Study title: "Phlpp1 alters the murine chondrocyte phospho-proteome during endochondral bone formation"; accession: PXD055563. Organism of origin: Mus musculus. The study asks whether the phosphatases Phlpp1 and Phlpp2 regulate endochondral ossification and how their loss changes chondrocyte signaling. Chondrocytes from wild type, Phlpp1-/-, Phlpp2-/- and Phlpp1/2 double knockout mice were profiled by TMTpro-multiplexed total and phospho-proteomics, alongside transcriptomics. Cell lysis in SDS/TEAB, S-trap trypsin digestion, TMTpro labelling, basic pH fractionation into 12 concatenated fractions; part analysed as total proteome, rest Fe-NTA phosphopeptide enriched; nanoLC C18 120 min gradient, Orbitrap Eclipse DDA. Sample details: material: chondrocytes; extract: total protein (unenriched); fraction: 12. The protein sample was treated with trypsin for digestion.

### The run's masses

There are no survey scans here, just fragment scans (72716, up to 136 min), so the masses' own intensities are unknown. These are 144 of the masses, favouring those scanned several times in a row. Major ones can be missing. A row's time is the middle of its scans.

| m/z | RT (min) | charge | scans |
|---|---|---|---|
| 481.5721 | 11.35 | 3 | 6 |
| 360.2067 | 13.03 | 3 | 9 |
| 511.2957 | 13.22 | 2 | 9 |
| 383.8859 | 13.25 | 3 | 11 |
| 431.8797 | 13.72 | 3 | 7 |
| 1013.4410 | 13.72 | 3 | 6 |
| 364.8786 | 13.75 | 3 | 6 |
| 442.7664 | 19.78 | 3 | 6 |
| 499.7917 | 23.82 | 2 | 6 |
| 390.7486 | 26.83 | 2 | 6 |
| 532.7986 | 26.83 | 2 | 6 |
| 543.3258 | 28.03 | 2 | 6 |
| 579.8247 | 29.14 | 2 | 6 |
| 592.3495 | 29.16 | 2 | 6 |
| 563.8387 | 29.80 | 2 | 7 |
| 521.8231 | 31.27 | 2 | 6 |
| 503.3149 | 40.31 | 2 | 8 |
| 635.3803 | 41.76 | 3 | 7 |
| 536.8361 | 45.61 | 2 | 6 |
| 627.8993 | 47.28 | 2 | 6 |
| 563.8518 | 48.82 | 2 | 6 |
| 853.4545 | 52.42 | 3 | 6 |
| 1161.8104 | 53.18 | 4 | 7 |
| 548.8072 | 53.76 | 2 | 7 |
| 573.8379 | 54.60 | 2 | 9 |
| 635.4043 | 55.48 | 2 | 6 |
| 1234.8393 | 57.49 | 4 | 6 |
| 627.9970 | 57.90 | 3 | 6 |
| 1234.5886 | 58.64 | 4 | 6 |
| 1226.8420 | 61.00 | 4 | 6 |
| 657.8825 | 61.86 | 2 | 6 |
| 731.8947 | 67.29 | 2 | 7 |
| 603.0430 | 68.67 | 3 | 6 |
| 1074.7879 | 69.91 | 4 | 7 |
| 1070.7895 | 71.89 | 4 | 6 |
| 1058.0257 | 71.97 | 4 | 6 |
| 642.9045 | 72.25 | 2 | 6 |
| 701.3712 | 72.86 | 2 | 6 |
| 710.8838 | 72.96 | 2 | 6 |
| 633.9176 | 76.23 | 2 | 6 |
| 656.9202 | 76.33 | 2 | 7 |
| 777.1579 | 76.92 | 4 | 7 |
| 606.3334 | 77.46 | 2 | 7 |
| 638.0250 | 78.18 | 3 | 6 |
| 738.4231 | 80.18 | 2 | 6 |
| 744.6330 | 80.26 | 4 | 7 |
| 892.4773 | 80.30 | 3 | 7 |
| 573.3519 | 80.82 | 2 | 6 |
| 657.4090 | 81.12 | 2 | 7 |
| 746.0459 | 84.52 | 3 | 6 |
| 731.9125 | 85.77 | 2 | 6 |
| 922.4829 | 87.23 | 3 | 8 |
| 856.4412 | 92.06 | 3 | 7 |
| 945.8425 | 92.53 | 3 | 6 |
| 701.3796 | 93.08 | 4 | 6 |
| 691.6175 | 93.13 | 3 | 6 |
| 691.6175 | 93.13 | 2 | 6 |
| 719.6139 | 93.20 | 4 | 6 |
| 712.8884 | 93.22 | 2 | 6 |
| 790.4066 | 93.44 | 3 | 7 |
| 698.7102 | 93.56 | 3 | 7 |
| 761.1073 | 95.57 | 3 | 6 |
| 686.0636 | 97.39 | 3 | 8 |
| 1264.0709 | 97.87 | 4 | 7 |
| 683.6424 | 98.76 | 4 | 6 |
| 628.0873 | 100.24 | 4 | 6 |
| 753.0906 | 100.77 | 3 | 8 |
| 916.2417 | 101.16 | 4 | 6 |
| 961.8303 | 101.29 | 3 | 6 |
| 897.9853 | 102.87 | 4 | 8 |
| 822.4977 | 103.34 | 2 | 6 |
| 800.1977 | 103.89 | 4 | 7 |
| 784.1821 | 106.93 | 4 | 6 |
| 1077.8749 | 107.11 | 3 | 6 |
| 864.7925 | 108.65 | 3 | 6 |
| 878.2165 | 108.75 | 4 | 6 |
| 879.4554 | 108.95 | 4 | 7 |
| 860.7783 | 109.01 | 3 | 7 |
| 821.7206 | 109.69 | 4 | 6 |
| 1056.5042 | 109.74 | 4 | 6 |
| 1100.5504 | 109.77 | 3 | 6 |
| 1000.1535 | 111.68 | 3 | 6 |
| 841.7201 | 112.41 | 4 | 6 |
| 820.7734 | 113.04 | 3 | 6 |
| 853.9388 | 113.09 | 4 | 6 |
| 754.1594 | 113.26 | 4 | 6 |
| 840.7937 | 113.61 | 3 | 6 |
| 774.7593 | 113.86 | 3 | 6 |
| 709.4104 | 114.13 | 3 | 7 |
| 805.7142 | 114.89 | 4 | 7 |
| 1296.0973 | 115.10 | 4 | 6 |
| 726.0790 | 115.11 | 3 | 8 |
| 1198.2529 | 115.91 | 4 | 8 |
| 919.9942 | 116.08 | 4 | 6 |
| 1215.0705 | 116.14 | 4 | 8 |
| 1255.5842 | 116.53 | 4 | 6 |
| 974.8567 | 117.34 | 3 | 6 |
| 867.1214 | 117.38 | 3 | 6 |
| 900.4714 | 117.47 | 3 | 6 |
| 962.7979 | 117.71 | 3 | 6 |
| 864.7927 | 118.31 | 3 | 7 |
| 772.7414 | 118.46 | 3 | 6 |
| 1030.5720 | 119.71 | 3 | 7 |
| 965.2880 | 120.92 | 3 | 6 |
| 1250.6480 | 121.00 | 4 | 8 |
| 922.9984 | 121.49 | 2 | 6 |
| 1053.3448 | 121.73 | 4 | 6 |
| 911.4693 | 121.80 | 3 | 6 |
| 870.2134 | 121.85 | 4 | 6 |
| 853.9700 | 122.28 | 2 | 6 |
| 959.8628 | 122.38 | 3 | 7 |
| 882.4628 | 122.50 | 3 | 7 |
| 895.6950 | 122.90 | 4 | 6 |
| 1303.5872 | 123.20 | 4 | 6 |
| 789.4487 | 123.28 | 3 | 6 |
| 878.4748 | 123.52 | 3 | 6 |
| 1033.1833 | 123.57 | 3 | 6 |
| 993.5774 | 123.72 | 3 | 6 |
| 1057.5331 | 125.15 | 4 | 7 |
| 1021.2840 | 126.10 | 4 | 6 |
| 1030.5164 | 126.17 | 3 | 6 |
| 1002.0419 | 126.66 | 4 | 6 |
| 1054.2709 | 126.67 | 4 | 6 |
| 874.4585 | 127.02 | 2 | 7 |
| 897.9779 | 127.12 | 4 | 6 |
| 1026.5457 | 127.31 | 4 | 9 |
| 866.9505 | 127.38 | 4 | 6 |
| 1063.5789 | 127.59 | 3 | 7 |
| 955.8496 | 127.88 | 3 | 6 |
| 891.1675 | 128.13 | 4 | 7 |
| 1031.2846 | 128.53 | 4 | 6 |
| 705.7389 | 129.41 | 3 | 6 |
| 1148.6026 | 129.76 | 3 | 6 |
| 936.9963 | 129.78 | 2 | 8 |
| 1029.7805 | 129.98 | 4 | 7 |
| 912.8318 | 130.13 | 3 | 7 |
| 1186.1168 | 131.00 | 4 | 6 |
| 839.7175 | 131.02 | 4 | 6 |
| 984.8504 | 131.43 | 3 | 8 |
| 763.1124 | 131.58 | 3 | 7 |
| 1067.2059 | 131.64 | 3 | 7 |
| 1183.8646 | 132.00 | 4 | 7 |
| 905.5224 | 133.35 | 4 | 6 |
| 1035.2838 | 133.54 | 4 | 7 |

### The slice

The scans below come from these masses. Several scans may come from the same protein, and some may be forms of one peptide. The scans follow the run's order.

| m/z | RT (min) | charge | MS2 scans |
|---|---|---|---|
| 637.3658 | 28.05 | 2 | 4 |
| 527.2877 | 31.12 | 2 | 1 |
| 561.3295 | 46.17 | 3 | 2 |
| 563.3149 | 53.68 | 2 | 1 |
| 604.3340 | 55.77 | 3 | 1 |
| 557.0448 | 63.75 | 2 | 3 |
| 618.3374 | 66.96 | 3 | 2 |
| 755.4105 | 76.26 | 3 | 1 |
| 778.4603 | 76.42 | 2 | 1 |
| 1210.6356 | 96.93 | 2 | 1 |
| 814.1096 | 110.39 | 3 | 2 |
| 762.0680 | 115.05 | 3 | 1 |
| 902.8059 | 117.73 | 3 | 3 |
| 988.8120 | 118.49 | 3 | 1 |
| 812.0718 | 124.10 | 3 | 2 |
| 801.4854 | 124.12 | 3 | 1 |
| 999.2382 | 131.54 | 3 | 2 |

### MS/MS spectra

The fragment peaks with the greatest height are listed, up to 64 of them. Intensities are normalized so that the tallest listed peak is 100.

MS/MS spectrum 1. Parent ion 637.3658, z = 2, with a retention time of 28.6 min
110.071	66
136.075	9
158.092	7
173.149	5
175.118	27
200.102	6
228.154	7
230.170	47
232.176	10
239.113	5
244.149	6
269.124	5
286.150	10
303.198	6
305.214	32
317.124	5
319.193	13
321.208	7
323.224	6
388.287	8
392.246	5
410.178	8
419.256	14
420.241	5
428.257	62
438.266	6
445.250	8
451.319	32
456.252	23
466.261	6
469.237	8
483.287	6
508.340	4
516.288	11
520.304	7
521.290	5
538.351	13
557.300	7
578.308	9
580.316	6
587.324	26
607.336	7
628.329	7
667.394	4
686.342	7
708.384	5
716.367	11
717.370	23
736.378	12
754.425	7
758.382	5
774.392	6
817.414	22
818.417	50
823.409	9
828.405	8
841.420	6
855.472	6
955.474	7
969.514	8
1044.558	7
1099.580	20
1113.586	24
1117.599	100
Best candidate: [TMTpro]-GSASSEK[TMTpro] (confidence 0.25); [TMTpro]-GSASESK[TMTpro] (confidence 0.10); something unlisted (confidence 0.65)
These differ by one swap of neighbours.
Peak labels for the first candidate: 305.214 -> intact tag | 451.319 -> y1 | 520.304 -> b3 | 607.336 -> b4 | 667.394 -> y3 | 754.425 -> y4 | 823.409 -> b6

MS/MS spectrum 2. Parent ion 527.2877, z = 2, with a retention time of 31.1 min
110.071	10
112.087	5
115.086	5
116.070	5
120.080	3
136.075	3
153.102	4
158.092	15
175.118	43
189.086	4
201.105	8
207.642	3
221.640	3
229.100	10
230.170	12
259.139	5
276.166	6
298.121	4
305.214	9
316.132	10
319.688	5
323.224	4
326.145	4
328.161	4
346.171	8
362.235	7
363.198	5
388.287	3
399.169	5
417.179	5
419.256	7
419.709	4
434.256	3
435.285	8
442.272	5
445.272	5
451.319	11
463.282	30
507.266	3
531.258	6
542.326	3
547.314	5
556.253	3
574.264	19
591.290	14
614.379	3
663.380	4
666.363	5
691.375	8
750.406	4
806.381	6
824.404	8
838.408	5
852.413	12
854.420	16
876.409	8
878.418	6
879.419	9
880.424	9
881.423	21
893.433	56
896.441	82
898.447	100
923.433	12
Best candidate: [TMTpro]-GTPMSTR (confidence 0.99)
Peak labels: 112.087 -> R-17 immonium | 158.092 -> y1-17 | 175.118 -> y1 | 259.139 -> y2-17 | 276.166 -> y2 | 298.121 -> int PMS-18 | 305.214 -> intact tag | 316.132 -> int PMS | 346.171 -> y3-17 | 362.235 -> b1 | 363.198 -> y3 | 417.179 -> int TPMS | 435.285 -> a2 | 445.272 -> b2-18 | 463.282 -> b2 | 542.326 -> b3-18 | 574.264 -> y5-17 | 591.290 -> y5 | 663.380 -> a4 | 691.375 -> b4

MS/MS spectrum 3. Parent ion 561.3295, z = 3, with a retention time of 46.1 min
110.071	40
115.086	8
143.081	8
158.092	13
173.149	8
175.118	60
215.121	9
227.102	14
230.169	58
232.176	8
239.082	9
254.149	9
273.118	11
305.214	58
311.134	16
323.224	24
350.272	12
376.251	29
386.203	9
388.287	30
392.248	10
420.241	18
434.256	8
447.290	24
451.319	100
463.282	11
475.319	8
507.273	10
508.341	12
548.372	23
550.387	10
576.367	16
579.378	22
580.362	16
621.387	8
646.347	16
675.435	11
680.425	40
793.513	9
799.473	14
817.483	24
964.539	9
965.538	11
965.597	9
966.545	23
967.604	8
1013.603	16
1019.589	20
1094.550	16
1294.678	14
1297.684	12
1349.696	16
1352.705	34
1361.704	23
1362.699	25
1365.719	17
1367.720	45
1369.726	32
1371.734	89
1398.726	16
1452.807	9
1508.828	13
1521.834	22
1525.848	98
Best candidate: [TMTpro]-SDRPELTGAK[TMTpro] (confidence 0.99)
Peak labels: 305.214 -> intact tag | 392.248 -> b1 | 451.319 -> y1 | 507.273 -> b2 | 579.378 -> y3 | 646.347 -> b3-17 | 680.425 -> y4 | 793.513 -> y5

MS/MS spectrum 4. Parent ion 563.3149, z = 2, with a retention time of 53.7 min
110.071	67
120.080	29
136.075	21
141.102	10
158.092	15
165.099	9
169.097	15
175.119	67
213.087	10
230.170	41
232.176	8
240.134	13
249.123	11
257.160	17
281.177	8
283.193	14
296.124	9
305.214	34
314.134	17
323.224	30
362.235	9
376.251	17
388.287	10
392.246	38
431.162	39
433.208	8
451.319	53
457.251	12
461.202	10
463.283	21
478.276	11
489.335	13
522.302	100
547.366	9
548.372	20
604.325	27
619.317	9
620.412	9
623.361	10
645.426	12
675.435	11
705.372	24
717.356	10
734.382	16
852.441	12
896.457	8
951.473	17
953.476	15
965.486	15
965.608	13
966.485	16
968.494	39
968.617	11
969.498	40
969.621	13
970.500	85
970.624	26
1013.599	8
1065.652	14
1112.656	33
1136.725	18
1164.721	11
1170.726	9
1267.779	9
Best candidate: [TMTpro]-SPDTFVR (confidence 0.95)
Peak labels: 120.080 -> F immonium | 158.092 -> y1-17 | 175.119 -> y1 | 257.160 -> y2-17 | 296.124 -> int PDT-18 | 305.214 -> intact tag | 314.134 -> int PDT | 392.246 -> b1 | 461.202 -> int PDTF | 522.302 -> y4 | 604.325 -> b3 | 619.317 -> y5-18 | 705.372 -> b4 | 717.356 -> y6-17 | 734.382 -> y6 | 852.441 -> b5

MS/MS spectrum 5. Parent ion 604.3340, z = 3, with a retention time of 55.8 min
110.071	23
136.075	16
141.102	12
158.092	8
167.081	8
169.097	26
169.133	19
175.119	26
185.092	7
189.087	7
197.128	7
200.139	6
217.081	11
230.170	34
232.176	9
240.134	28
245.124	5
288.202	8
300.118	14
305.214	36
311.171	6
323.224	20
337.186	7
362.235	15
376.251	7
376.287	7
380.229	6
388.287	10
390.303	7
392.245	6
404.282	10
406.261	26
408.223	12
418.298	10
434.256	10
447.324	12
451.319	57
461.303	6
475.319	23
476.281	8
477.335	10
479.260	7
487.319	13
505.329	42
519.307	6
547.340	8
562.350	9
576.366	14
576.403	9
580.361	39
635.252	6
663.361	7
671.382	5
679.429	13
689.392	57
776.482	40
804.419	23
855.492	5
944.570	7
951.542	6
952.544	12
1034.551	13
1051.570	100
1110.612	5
Best candidate: SETAPAAPAAPAPVEK[TMTpro] (confidence 0.90)
Peak labels: 189.087 -> a2 | 217.081 -> b2 | 300.118 -> b3-18 | 305.214 -> intact tag | 380.229 -> y4-17^2 | 451.319 -> y1 | 562.350 -> y2-18 | 580.361 -> y2 | 679.429 -> y3 | 776.482 -> y4 | 944.570 -> y6

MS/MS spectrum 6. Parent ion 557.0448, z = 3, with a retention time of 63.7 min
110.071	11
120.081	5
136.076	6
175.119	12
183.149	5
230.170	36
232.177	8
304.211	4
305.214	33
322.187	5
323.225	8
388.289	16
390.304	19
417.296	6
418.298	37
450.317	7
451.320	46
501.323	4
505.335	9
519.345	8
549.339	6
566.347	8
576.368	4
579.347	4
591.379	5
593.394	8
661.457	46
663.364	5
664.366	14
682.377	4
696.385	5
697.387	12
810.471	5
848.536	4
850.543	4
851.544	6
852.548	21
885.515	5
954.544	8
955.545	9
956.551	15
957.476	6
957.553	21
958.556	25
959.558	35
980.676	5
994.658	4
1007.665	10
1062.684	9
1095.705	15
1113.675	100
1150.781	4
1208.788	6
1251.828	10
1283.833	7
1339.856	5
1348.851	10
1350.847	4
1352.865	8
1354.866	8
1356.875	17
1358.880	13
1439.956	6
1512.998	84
Best candidate: [TMTpro]-ITGK[TMTpro]PIK[TMTpro] (confidence 0.95)
Peak labels: 305.214 -> intact tag | 390.304 -> a1 | 418.298 -> b1 | 451.320 -> y1 | 519.345 -> b2 | 576.368 -> b3 | 661.457 -> y3 | 1150.781 -> y5 | 1251.828 -> y6

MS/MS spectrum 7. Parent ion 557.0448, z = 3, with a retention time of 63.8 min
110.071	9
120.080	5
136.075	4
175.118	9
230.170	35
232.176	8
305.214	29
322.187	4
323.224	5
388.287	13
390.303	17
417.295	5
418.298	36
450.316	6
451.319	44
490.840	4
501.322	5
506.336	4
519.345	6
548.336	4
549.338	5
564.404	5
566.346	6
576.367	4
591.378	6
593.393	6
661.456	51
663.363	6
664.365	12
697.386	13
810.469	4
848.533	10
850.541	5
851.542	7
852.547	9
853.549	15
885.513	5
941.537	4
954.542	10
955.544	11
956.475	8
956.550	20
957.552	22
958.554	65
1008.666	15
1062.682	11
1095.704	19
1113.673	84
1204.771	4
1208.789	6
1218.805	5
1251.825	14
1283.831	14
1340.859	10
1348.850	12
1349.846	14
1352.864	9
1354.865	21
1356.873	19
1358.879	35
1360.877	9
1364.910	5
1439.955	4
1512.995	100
Same precursor as scan 6 and at about the same time. Recurring here: scan 6's b1, b2, b3, y1, y3 and y6.
Best candidate: [TMTpro]-ITGK[TMTpro]PIK[TMTpro] (confidence 0.99)
Peak labels: 305.214 -> intact tag | 390.303 -> a1 | 418.298 -> b1 | 451.319 -> y1 | 519.345 -> b2 | 564.404 -> y2 | 576.367 -> b3 | 591.378 -> int TGK[TMTpro] | 661.456 -> y3 | 1008.666 -> b4 | 1218.805 -> b6 | 1251.825 -> y6

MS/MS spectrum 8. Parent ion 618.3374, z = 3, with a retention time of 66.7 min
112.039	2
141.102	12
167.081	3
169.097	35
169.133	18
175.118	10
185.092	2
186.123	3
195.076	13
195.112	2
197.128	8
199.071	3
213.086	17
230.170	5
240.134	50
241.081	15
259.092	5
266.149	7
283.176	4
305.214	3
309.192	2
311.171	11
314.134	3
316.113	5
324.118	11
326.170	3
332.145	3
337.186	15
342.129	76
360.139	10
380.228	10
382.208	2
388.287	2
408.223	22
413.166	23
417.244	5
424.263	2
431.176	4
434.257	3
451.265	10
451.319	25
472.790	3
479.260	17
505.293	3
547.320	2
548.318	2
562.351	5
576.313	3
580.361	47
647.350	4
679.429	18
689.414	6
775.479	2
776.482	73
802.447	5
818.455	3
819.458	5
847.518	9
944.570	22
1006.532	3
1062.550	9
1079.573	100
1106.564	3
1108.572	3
Relative to scan 5, this peptide measures about 42.01 Da heavier. The peaks in common include that scan's y1, y2, y3, y4 and y6. Moved by the same mass: that scan's b2 to 259.092.
Best candidate: [Acetyl]-SETAPAAPAAPAPVEK[TMTpro] (confidence 0.99)
Peak labels: 141.102 -> int AP-28 | 169.097 -> int AP | 169.133 -> int PV-28 | 197.128 -> int PV | 240.134 -> int APA | 241.081 -> b2-18 | 259.092 -> b2 | 266.149 -> int PAP | 305.214 -> intact tag | 311.171 -> int APAA | 326.170 -> int PVE | 332.145 -> a3 | 337.186 -> int PAAP | 342.129 -> b3-18 | 360.139 -> b3 | 380.228 -> y4-17^2 | 408.223 -> int PAAPA | 413.166 -> b4-18 | 424.263 -> y5^2 | 431.176 -> b4 | 451.319 -> y1 | 472.790 -> y6^2 | 479.260 -> int PAAPAA | 562.351 -> y2-18 | 580.361 -> y2 | 679.429 -> y3 | 776.482 -> y4 | 847.518 -> y5 | 944.570 -> y6

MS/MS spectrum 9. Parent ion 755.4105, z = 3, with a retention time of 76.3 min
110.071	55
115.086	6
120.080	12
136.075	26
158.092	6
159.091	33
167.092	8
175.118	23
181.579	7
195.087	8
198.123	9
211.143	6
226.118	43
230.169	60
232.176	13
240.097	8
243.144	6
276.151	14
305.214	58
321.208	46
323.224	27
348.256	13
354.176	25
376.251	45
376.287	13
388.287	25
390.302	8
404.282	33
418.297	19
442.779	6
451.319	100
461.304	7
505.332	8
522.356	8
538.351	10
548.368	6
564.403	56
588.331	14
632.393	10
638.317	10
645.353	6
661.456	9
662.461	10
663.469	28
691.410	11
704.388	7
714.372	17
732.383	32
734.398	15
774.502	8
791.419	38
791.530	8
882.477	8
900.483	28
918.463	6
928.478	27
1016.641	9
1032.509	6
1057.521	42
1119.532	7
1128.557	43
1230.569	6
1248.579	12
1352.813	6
Best candidate: [TMTpro]-APDGSWNSEPQQVIK[TMTpro] (confidence 0.99)
Peak labels: 159.091 -> W immonium | 305.214 -> intact tag | 348.256 -> a1 | 354.176 -> int PQQ | 376.251 -> b1 | 451.319 -> y1 | 564.403 -> y2 | 588.331 -> b3 | 645.353 -> b4 | 663.469 -> y3 | 704.388 -> a5 | 714.372 -> b5-18 | 732.383 -> b5 | 774.502 -> y4-17 | 791.530 -> y4 | 918.463 -> b6 | 1016.641 -> y6 | 1032.509 -> b7 | 1119.532 -> b8 | 1230.569 -> b9-18 | 1248.579 -> b9

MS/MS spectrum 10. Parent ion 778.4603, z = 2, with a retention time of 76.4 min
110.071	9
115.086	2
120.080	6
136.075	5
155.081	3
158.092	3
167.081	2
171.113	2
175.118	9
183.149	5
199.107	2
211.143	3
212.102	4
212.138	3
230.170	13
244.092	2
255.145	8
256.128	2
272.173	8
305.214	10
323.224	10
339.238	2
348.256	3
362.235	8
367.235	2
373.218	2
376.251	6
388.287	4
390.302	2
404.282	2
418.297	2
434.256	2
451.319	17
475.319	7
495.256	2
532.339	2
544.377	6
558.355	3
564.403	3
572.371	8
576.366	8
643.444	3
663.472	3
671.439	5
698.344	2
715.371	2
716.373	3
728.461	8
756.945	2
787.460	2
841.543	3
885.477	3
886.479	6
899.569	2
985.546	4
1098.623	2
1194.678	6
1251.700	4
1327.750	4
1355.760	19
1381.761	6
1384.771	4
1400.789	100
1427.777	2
Best candidate: [TMTpro]-GPLVGIGPTSTPR (confidence 0.99)
Peak labels: 158.092 -> y1-17 | 175.118 -> y1 | 255.145 -> y2-17 | 256.128 -> int GPT | 272.173 -> y2 | 305.214 -> intact tag | 362.235 -> b1 | 367.235 -> int PLVG | 373.218 -> y3 | 544.377 -> a3 | 572.371 -> b3 | 643.444 -> a4 | 671.439 -> b4 | 698.344 -> y7-17 | 715.371 -> y7 | 728.461 -> b5 | 841.543 -> b6 | 885.477 -> y9 | 1194.678 -> y12

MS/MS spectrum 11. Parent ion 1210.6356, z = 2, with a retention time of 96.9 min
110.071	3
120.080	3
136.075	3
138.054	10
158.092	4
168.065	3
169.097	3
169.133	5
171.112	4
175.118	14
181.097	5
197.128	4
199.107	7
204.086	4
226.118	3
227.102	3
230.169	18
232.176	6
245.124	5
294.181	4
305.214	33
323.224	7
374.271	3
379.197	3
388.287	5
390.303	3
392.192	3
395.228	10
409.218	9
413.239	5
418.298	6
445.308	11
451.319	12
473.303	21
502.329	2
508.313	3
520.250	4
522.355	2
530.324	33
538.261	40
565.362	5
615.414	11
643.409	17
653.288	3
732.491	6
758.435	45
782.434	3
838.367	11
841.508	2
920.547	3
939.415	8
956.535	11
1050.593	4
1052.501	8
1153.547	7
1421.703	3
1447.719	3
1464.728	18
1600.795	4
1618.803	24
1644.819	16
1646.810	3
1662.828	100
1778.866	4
Best candidate: [TMTpro]-PAGIDPTPTLTLTGQDEFSR (confidence 0.99)
Peak labels: 120.080 -> F immonium | 158.092 -> y1-17 | 171.112 -> int GI | 175.118 -> y1 | 181.097 -> int PT-18 | 199.107 -> int PT | 245.124 -> y2-17 | 305.214 -> intact tag | 374.271 -> a1 | 392.192 -> y3-17 | 409.218 -> y3 | 413.239 -> int TPTL | 445.308 -> a2 | 473.303 -> b2 | 502.329 -> a3 | 520.250 -> y4-18 | 530.324 -> b3 | 538.261 -> y4 | 615.414 -> a4 | 643.409 -> b4 | 653.288 -> y5 | 758.435 -> b5 | 838.367 -> y7 | 939.415 -> y8 | 956.535 -> b7 | 1052.501 -> y9 | 1153.547 -> y10 | 1464.728 -> y13 | 1644.819 -> y15-18 | 1662.828 -> y15

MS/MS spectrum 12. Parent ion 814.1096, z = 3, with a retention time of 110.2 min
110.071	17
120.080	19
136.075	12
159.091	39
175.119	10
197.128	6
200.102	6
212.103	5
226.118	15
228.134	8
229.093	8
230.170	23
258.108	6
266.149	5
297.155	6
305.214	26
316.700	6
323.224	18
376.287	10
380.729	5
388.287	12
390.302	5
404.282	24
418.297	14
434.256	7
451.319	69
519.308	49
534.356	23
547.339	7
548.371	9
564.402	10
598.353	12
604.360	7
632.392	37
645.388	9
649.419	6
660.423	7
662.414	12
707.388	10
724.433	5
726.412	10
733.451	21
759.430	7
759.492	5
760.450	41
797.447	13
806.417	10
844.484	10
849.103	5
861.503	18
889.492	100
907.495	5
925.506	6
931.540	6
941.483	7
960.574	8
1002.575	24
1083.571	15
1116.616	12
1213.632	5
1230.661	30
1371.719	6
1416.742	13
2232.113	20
Best candidate: [TMTpro]-VDLQEINNWVQAQM[Oxidation]K[TMTpro] (confidence 0.99)
Peak labels: 159.091 -> W immonium | 200.102 -> int QA | 228.134 -> int IN | 229.093 -> int NN | 258.108 -> int QE | 305.214 -> intact tag | 376.287 -> a1 | 404.282 -> b1 | 451.319 -> y1 | 519.308 -> b2 | 534.356 -> y2-64 | 598.353 -> y2 | 632.392 -> b3 | 662.414 -> y3-64 | 726.412 -> y3 | 733.451 -> y4-64 | 760.450 -> b4 | 797.447 -> y4 | 861.503 -> a5 | 889.492 -> b5 | 925.506 -> y5 | 960.574 -> y6-64 | 1002.575 -> b6 | 1116.616 -> b7 | 1213.632 -> b8-17 | 1230.661 -> b8 | 1416.742 -> b9

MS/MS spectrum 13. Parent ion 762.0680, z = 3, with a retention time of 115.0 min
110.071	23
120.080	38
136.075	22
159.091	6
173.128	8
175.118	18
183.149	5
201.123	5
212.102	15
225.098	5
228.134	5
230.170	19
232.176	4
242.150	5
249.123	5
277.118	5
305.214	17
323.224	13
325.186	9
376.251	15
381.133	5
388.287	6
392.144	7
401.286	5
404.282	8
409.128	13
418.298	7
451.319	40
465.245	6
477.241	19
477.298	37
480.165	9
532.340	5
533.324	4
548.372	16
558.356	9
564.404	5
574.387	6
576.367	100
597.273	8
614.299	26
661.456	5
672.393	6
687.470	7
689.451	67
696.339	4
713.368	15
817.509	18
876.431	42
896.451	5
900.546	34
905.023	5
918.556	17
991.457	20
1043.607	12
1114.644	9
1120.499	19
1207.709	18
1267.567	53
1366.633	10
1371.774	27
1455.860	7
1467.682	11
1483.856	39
Best candidate: [TMTpro]-ATVLQTVFEDYVHSSQR (confidence 0.99)
Peak labels: 110.071 -> H immonium | 120.080 -> F immonium | 136.075 -> Y immonium | 173.128 -> int TV-28 | 175.118 -> y1 | 201.123 -> int TV | 225.098 -> int HS | 242.150 -> int LQ | 249.123 -> int FE-28 | 277.118 -> int FE | 305.214 -> intact tag | 376.251 -> b1 | 392.144 -> int FED | 477.241 -> y4 | 477.298 -> b2 | 548.372 -> a3 | 558.356 -> b3-18 | 576.367 -> b3 | 597.273 -> y5-17 | 614.299 -> y5 | 661.456 -> a4 | 689.451 -> b4 | 696.339 -> y6-17 | 713.368 -> y6 | 817.509 -> b5 | 876.431 -> y7 | 900.546 -> b6-18 | 918.556 -> b6 | 991.457 -> y8 | 1120.499 -> y9 | 1267.567 -> y10 | 1366.633 -> y11 | 1467.682 -> y12

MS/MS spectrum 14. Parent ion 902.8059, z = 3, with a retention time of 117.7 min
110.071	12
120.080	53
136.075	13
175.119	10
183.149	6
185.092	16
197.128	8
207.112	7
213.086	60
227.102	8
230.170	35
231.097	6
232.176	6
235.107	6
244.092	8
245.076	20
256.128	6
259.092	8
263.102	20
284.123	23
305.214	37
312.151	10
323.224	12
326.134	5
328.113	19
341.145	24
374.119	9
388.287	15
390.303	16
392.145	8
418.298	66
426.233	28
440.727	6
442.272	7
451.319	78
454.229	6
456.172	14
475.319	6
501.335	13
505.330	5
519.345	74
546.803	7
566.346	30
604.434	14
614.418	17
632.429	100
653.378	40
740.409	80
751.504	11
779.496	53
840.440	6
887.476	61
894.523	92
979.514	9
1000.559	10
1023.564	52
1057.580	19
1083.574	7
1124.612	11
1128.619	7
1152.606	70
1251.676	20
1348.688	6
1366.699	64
Best candidate: [TMTpro]-LTIFDEEVDPDAGLFSSDK[TMTpro] (confidence 0.99)
Peak labels: 120.080 -> F immonium | 185.092 -> int DP-28 | 207.112 -> int FS-28 | 213.086 -> int DP | 231.097 -> int EE-28 | 235.107 -> int FS | 244.092 -> int DAG | 245.076 -> int DE | 259.092 -> int EE | 263.102 -> int FD | 284.123 -> int PDA | 305.214 -> intact tag | 328.113 -> int DPD | 341.145 -> int PDAG | 374.119 -> int DEE | 390.303 -> a1 | 392.145 -> int FDE | 418.298 -> b1 | 451.319 -> y1 | 454.229 -> int PDAGL | 501.335 -> b2-18 | 519.345 -> b2 | 566.346 -> y2 | 604.434 -> a3 | 614.418 -> b3-18 | 632.429 -> b3 | 653.378 -> y3 | 740.409 -> y4 | 751.504 -> a4 | 779.496 -> b4 | 887.476 -> y5 | 894.523 -> b5 | 1000.559 -> y6 | 1023.564 -> b6 | 1057.580 -> y7 | 1124.612 -> a7 | 1128.619 -> y8 | 1152.606 -> b7 | 1251.676 -> b8 | 1348.688 -> b9-18 | 1366.699 -> b9

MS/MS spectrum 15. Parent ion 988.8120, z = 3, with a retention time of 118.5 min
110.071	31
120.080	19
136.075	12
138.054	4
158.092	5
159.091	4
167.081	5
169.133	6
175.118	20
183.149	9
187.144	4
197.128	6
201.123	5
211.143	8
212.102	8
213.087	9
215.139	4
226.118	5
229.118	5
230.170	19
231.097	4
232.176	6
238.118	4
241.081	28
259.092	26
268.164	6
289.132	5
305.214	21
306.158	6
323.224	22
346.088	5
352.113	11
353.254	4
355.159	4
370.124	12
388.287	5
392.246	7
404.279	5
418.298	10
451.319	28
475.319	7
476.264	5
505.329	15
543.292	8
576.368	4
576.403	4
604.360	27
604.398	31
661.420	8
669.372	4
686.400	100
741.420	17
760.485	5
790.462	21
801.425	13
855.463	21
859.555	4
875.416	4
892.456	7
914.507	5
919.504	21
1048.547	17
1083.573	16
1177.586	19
Best candidate: [TMTpro]-SLVGEEEEEEEEEEVLDPLGIMR (confidence 0.99)
Peak labels: 158.092 -> y1-17 | 175.118 -> y1 | 268.164 -> int PLG | 289.132 -> y2-17 | 305.214 -> intact tag | 306.158 -> y2 | 392.246 -> b1 | 476.264 -> y4 | 505.329 -> b2 | 576.403 -> a3 | 604.398 -> b3 | 661.420 -> b4 | 669.372 -> y6-17 | 686.400 -> y6 | 790.462 -> b5 | 801.425 -> y7 | 914.507 -> y8 | 919.504 -> b6 | 1048.547 -> b7 | 1177.586 -> b8

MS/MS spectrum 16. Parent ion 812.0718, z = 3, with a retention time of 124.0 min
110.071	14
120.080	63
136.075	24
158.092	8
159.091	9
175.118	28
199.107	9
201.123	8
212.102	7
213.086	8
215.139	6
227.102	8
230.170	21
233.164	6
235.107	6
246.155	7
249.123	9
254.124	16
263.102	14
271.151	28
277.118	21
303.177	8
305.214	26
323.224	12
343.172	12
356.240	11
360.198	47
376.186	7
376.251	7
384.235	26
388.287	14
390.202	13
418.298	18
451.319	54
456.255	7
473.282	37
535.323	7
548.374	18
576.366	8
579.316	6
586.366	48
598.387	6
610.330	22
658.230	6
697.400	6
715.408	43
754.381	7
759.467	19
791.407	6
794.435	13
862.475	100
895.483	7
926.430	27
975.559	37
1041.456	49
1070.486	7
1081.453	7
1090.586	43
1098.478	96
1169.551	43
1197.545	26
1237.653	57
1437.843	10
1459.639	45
Best candidate: unknown

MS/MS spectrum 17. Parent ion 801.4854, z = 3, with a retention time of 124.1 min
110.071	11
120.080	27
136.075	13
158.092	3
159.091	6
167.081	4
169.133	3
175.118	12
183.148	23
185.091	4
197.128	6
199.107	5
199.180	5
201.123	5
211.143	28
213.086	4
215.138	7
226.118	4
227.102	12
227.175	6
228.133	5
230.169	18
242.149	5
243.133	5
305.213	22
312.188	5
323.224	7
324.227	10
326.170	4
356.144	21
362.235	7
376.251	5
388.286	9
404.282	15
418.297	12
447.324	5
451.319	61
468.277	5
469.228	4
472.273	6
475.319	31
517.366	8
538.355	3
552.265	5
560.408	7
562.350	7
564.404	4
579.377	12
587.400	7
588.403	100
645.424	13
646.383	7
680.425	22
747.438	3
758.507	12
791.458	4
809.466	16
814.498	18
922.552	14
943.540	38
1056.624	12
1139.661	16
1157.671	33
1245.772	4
Best candidate: [TMTpro]-GLLPEELTPLILETQK[TMTpro] (confidence 0.99)
Peak labels: 183.148 -> int LP-28 | 197.128 -> int LT-18 | 199.107 -> int TP | 199.180 -> int LL-28 | 211.143 -> int LP | 215.138 -> int LT | 227.102 -> int PE | 227.175 -> int LL | 243.133 -> int EL | 305.213 -> intact tag | 324.227 -> int LLP | 356.144 -> int PEE | 362.235 -> b1 | 447.324 -> a2 | 451.319 -> y1 | 469.228 -> int LPEE | 475.319 -> b2 | 560.408 -> a3 | 562.350 -> y2-17 | 579.377 -> y2 | 588.403 -> b3 | 680.425 -> y3 | 791.458 -> y4-18 | 809.466 -> y4 | 814.498 -> b5 | 922.552 -> y5 | 943.540 -> b6 | 1056.624 -> b7 | 1139.661 -> b8-18 | 1157.671 -> b8 | 1245.772 -> y8

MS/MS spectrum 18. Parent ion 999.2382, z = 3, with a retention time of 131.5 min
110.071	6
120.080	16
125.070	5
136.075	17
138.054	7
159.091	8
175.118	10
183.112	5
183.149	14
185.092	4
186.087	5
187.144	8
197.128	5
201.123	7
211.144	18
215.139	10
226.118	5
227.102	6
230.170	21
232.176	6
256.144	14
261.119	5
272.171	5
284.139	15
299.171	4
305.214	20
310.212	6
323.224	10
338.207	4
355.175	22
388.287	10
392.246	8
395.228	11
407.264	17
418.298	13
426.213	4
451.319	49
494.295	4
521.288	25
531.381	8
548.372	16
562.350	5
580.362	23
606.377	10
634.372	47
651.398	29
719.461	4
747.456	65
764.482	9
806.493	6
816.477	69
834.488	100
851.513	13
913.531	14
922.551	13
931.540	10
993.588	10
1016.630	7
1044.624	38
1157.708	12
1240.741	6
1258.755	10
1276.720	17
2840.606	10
Best candidate: [TMTpro]-SELLSPLLTLGQYPWAASLAEK[TMTpro] (confidence 0.99)
Peak labels: 136.075 -> Y immonium | 159.091 -> W immonium | 183.112 -> int LS-18 | 183.149 -> int PL-28 | 185.092 -> int SP | 186.087 -> int GQ | 187.144 -> int LT-28 | 197.128 -> int LT-18 | 201.123 -> int LS | 211.144 -> int PL | 215.139 -> int LT | 256.144 -> int PW-28 | 284.139 -> int PW | 299.171 -> int LGQ | 305.214 -> intact tag | 355.175 -> int PWA | 392.246 -> b1 | 426.213 -> int PWAA | 451.319 -> y1 | 521.288 -> b2 | 562.350 -> y2-18 | 580.362 -> y2 | 606.377 -> a3 | 634.372 -> b3 | 651.398 -> y3 | 719.461 -> a4 | 747.456 -> b4 | 764.482 -> y4 | 806.493 -> a5 | 816.477 -> b5-18 | 834.488 -> b5 | 851.513 -> y5 | 913.531 -> b6-18 | 922.551 -> y6 | 931.540 -> b6 | 993.588 -> y7 | 1016.630 -> a7 | 1044.624 -> b7 | 1157.708 -> b8 | 1240.741 -> b9-18 | 1258.755 -> b9 | 1276.720 -> y9

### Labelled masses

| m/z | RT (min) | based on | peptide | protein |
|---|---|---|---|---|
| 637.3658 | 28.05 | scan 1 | [TMTpro]-GSASSEK[TMTpro] (only a guess) | Etfa (or a close relative), if the peptide is right |
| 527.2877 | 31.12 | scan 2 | [TMTpro]-GTPMSTR | Nup133 |
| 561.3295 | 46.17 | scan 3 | [TMTpro]-SDRPELTGAK[TMTpro] | Etfa |
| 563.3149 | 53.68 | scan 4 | [TMTpro]-SPDTFVR | Etfa |
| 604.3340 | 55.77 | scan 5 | SETAPAAPAAPAPVEK[TMTpro] | H1-3 |
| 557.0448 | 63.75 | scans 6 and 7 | [TMTpro]-ITGK[TMTpro]PIK[TMTpro] | SERPINF1 of Bos taurus, a contaminant |
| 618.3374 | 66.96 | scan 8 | [Acetyl]-SETAPAAPAAPAPVEK[TMTpro] | H1-3 |
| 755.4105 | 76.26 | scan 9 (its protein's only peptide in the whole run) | [TMTpro]-APDGSWNSEPQQVIK[TMTpro] | Arhgef10 (rests on one peptide) |
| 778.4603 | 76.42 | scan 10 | [TMTpro]-GPLVGIGPTSTPR | Nup133 |
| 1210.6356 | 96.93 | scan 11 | [TMTpro]-PAGIDPTPTLTLTGQDEFSR | Itga5 |
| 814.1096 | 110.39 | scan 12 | [TMTpro]-VDLQEINNWVQAQM[Oxidation]K[TMTpro] | SERPINF1 of Bos taurus, a contaminant |
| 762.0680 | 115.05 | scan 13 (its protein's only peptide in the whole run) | [TMTpro]-ATVLQTVFEDYVHSSQR | Ddx31 (rests on one peptide) |
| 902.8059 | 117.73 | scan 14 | [TMTpro]-LTIFDEEVDPDAGLFSSDK[TMTpro] | Hs1bp3 |
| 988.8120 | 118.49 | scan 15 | [TMTpro]-SLVGEEEEEEEEEEVLDPLGIMR | Hs1bp3 |
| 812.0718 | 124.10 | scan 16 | unassigned | - |
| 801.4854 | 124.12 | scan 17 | [TMTpro]-GLLPEELTPLILETQK[TMTpro] | Etfa |
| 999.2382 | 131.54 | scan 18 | [TMTpro]-SELLSPLLTLGQYPWAASLAEK[TMTpro] | Nup133 |

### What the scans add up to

- Scans 2, 10 and 18: 3 peptides of Nuclear pore complex protein Nup133 (Nup133, Q8R0G9). These scans cover residues 18-30, 630-636 and 843-864 of its 1155 residues.
- Scans 3, 4 and 17: 3 peptides of Electron transfer flavoprotein subunit alpha, mitochondrial (Etfa, Q99LC5). These scans cover residues 86-101, 140-146 and 207-216 of its 333 residues. Scan 1 may belong here too.
- Scans 6, 7 and 12: 2 peptides of Pigment epithelium-derived factor (SERPINF1, Q95121, Bos taurus), a common contaminant. These scans cover residues 173-187 and 344-350 of its 416 residues.
- Scans 14 and 15: 2 peptides of HCLS1-binding protein 3 (Hs1bp3, Q3TC93). These scans cover residues 191-213 and 233-251 of its 395 residues.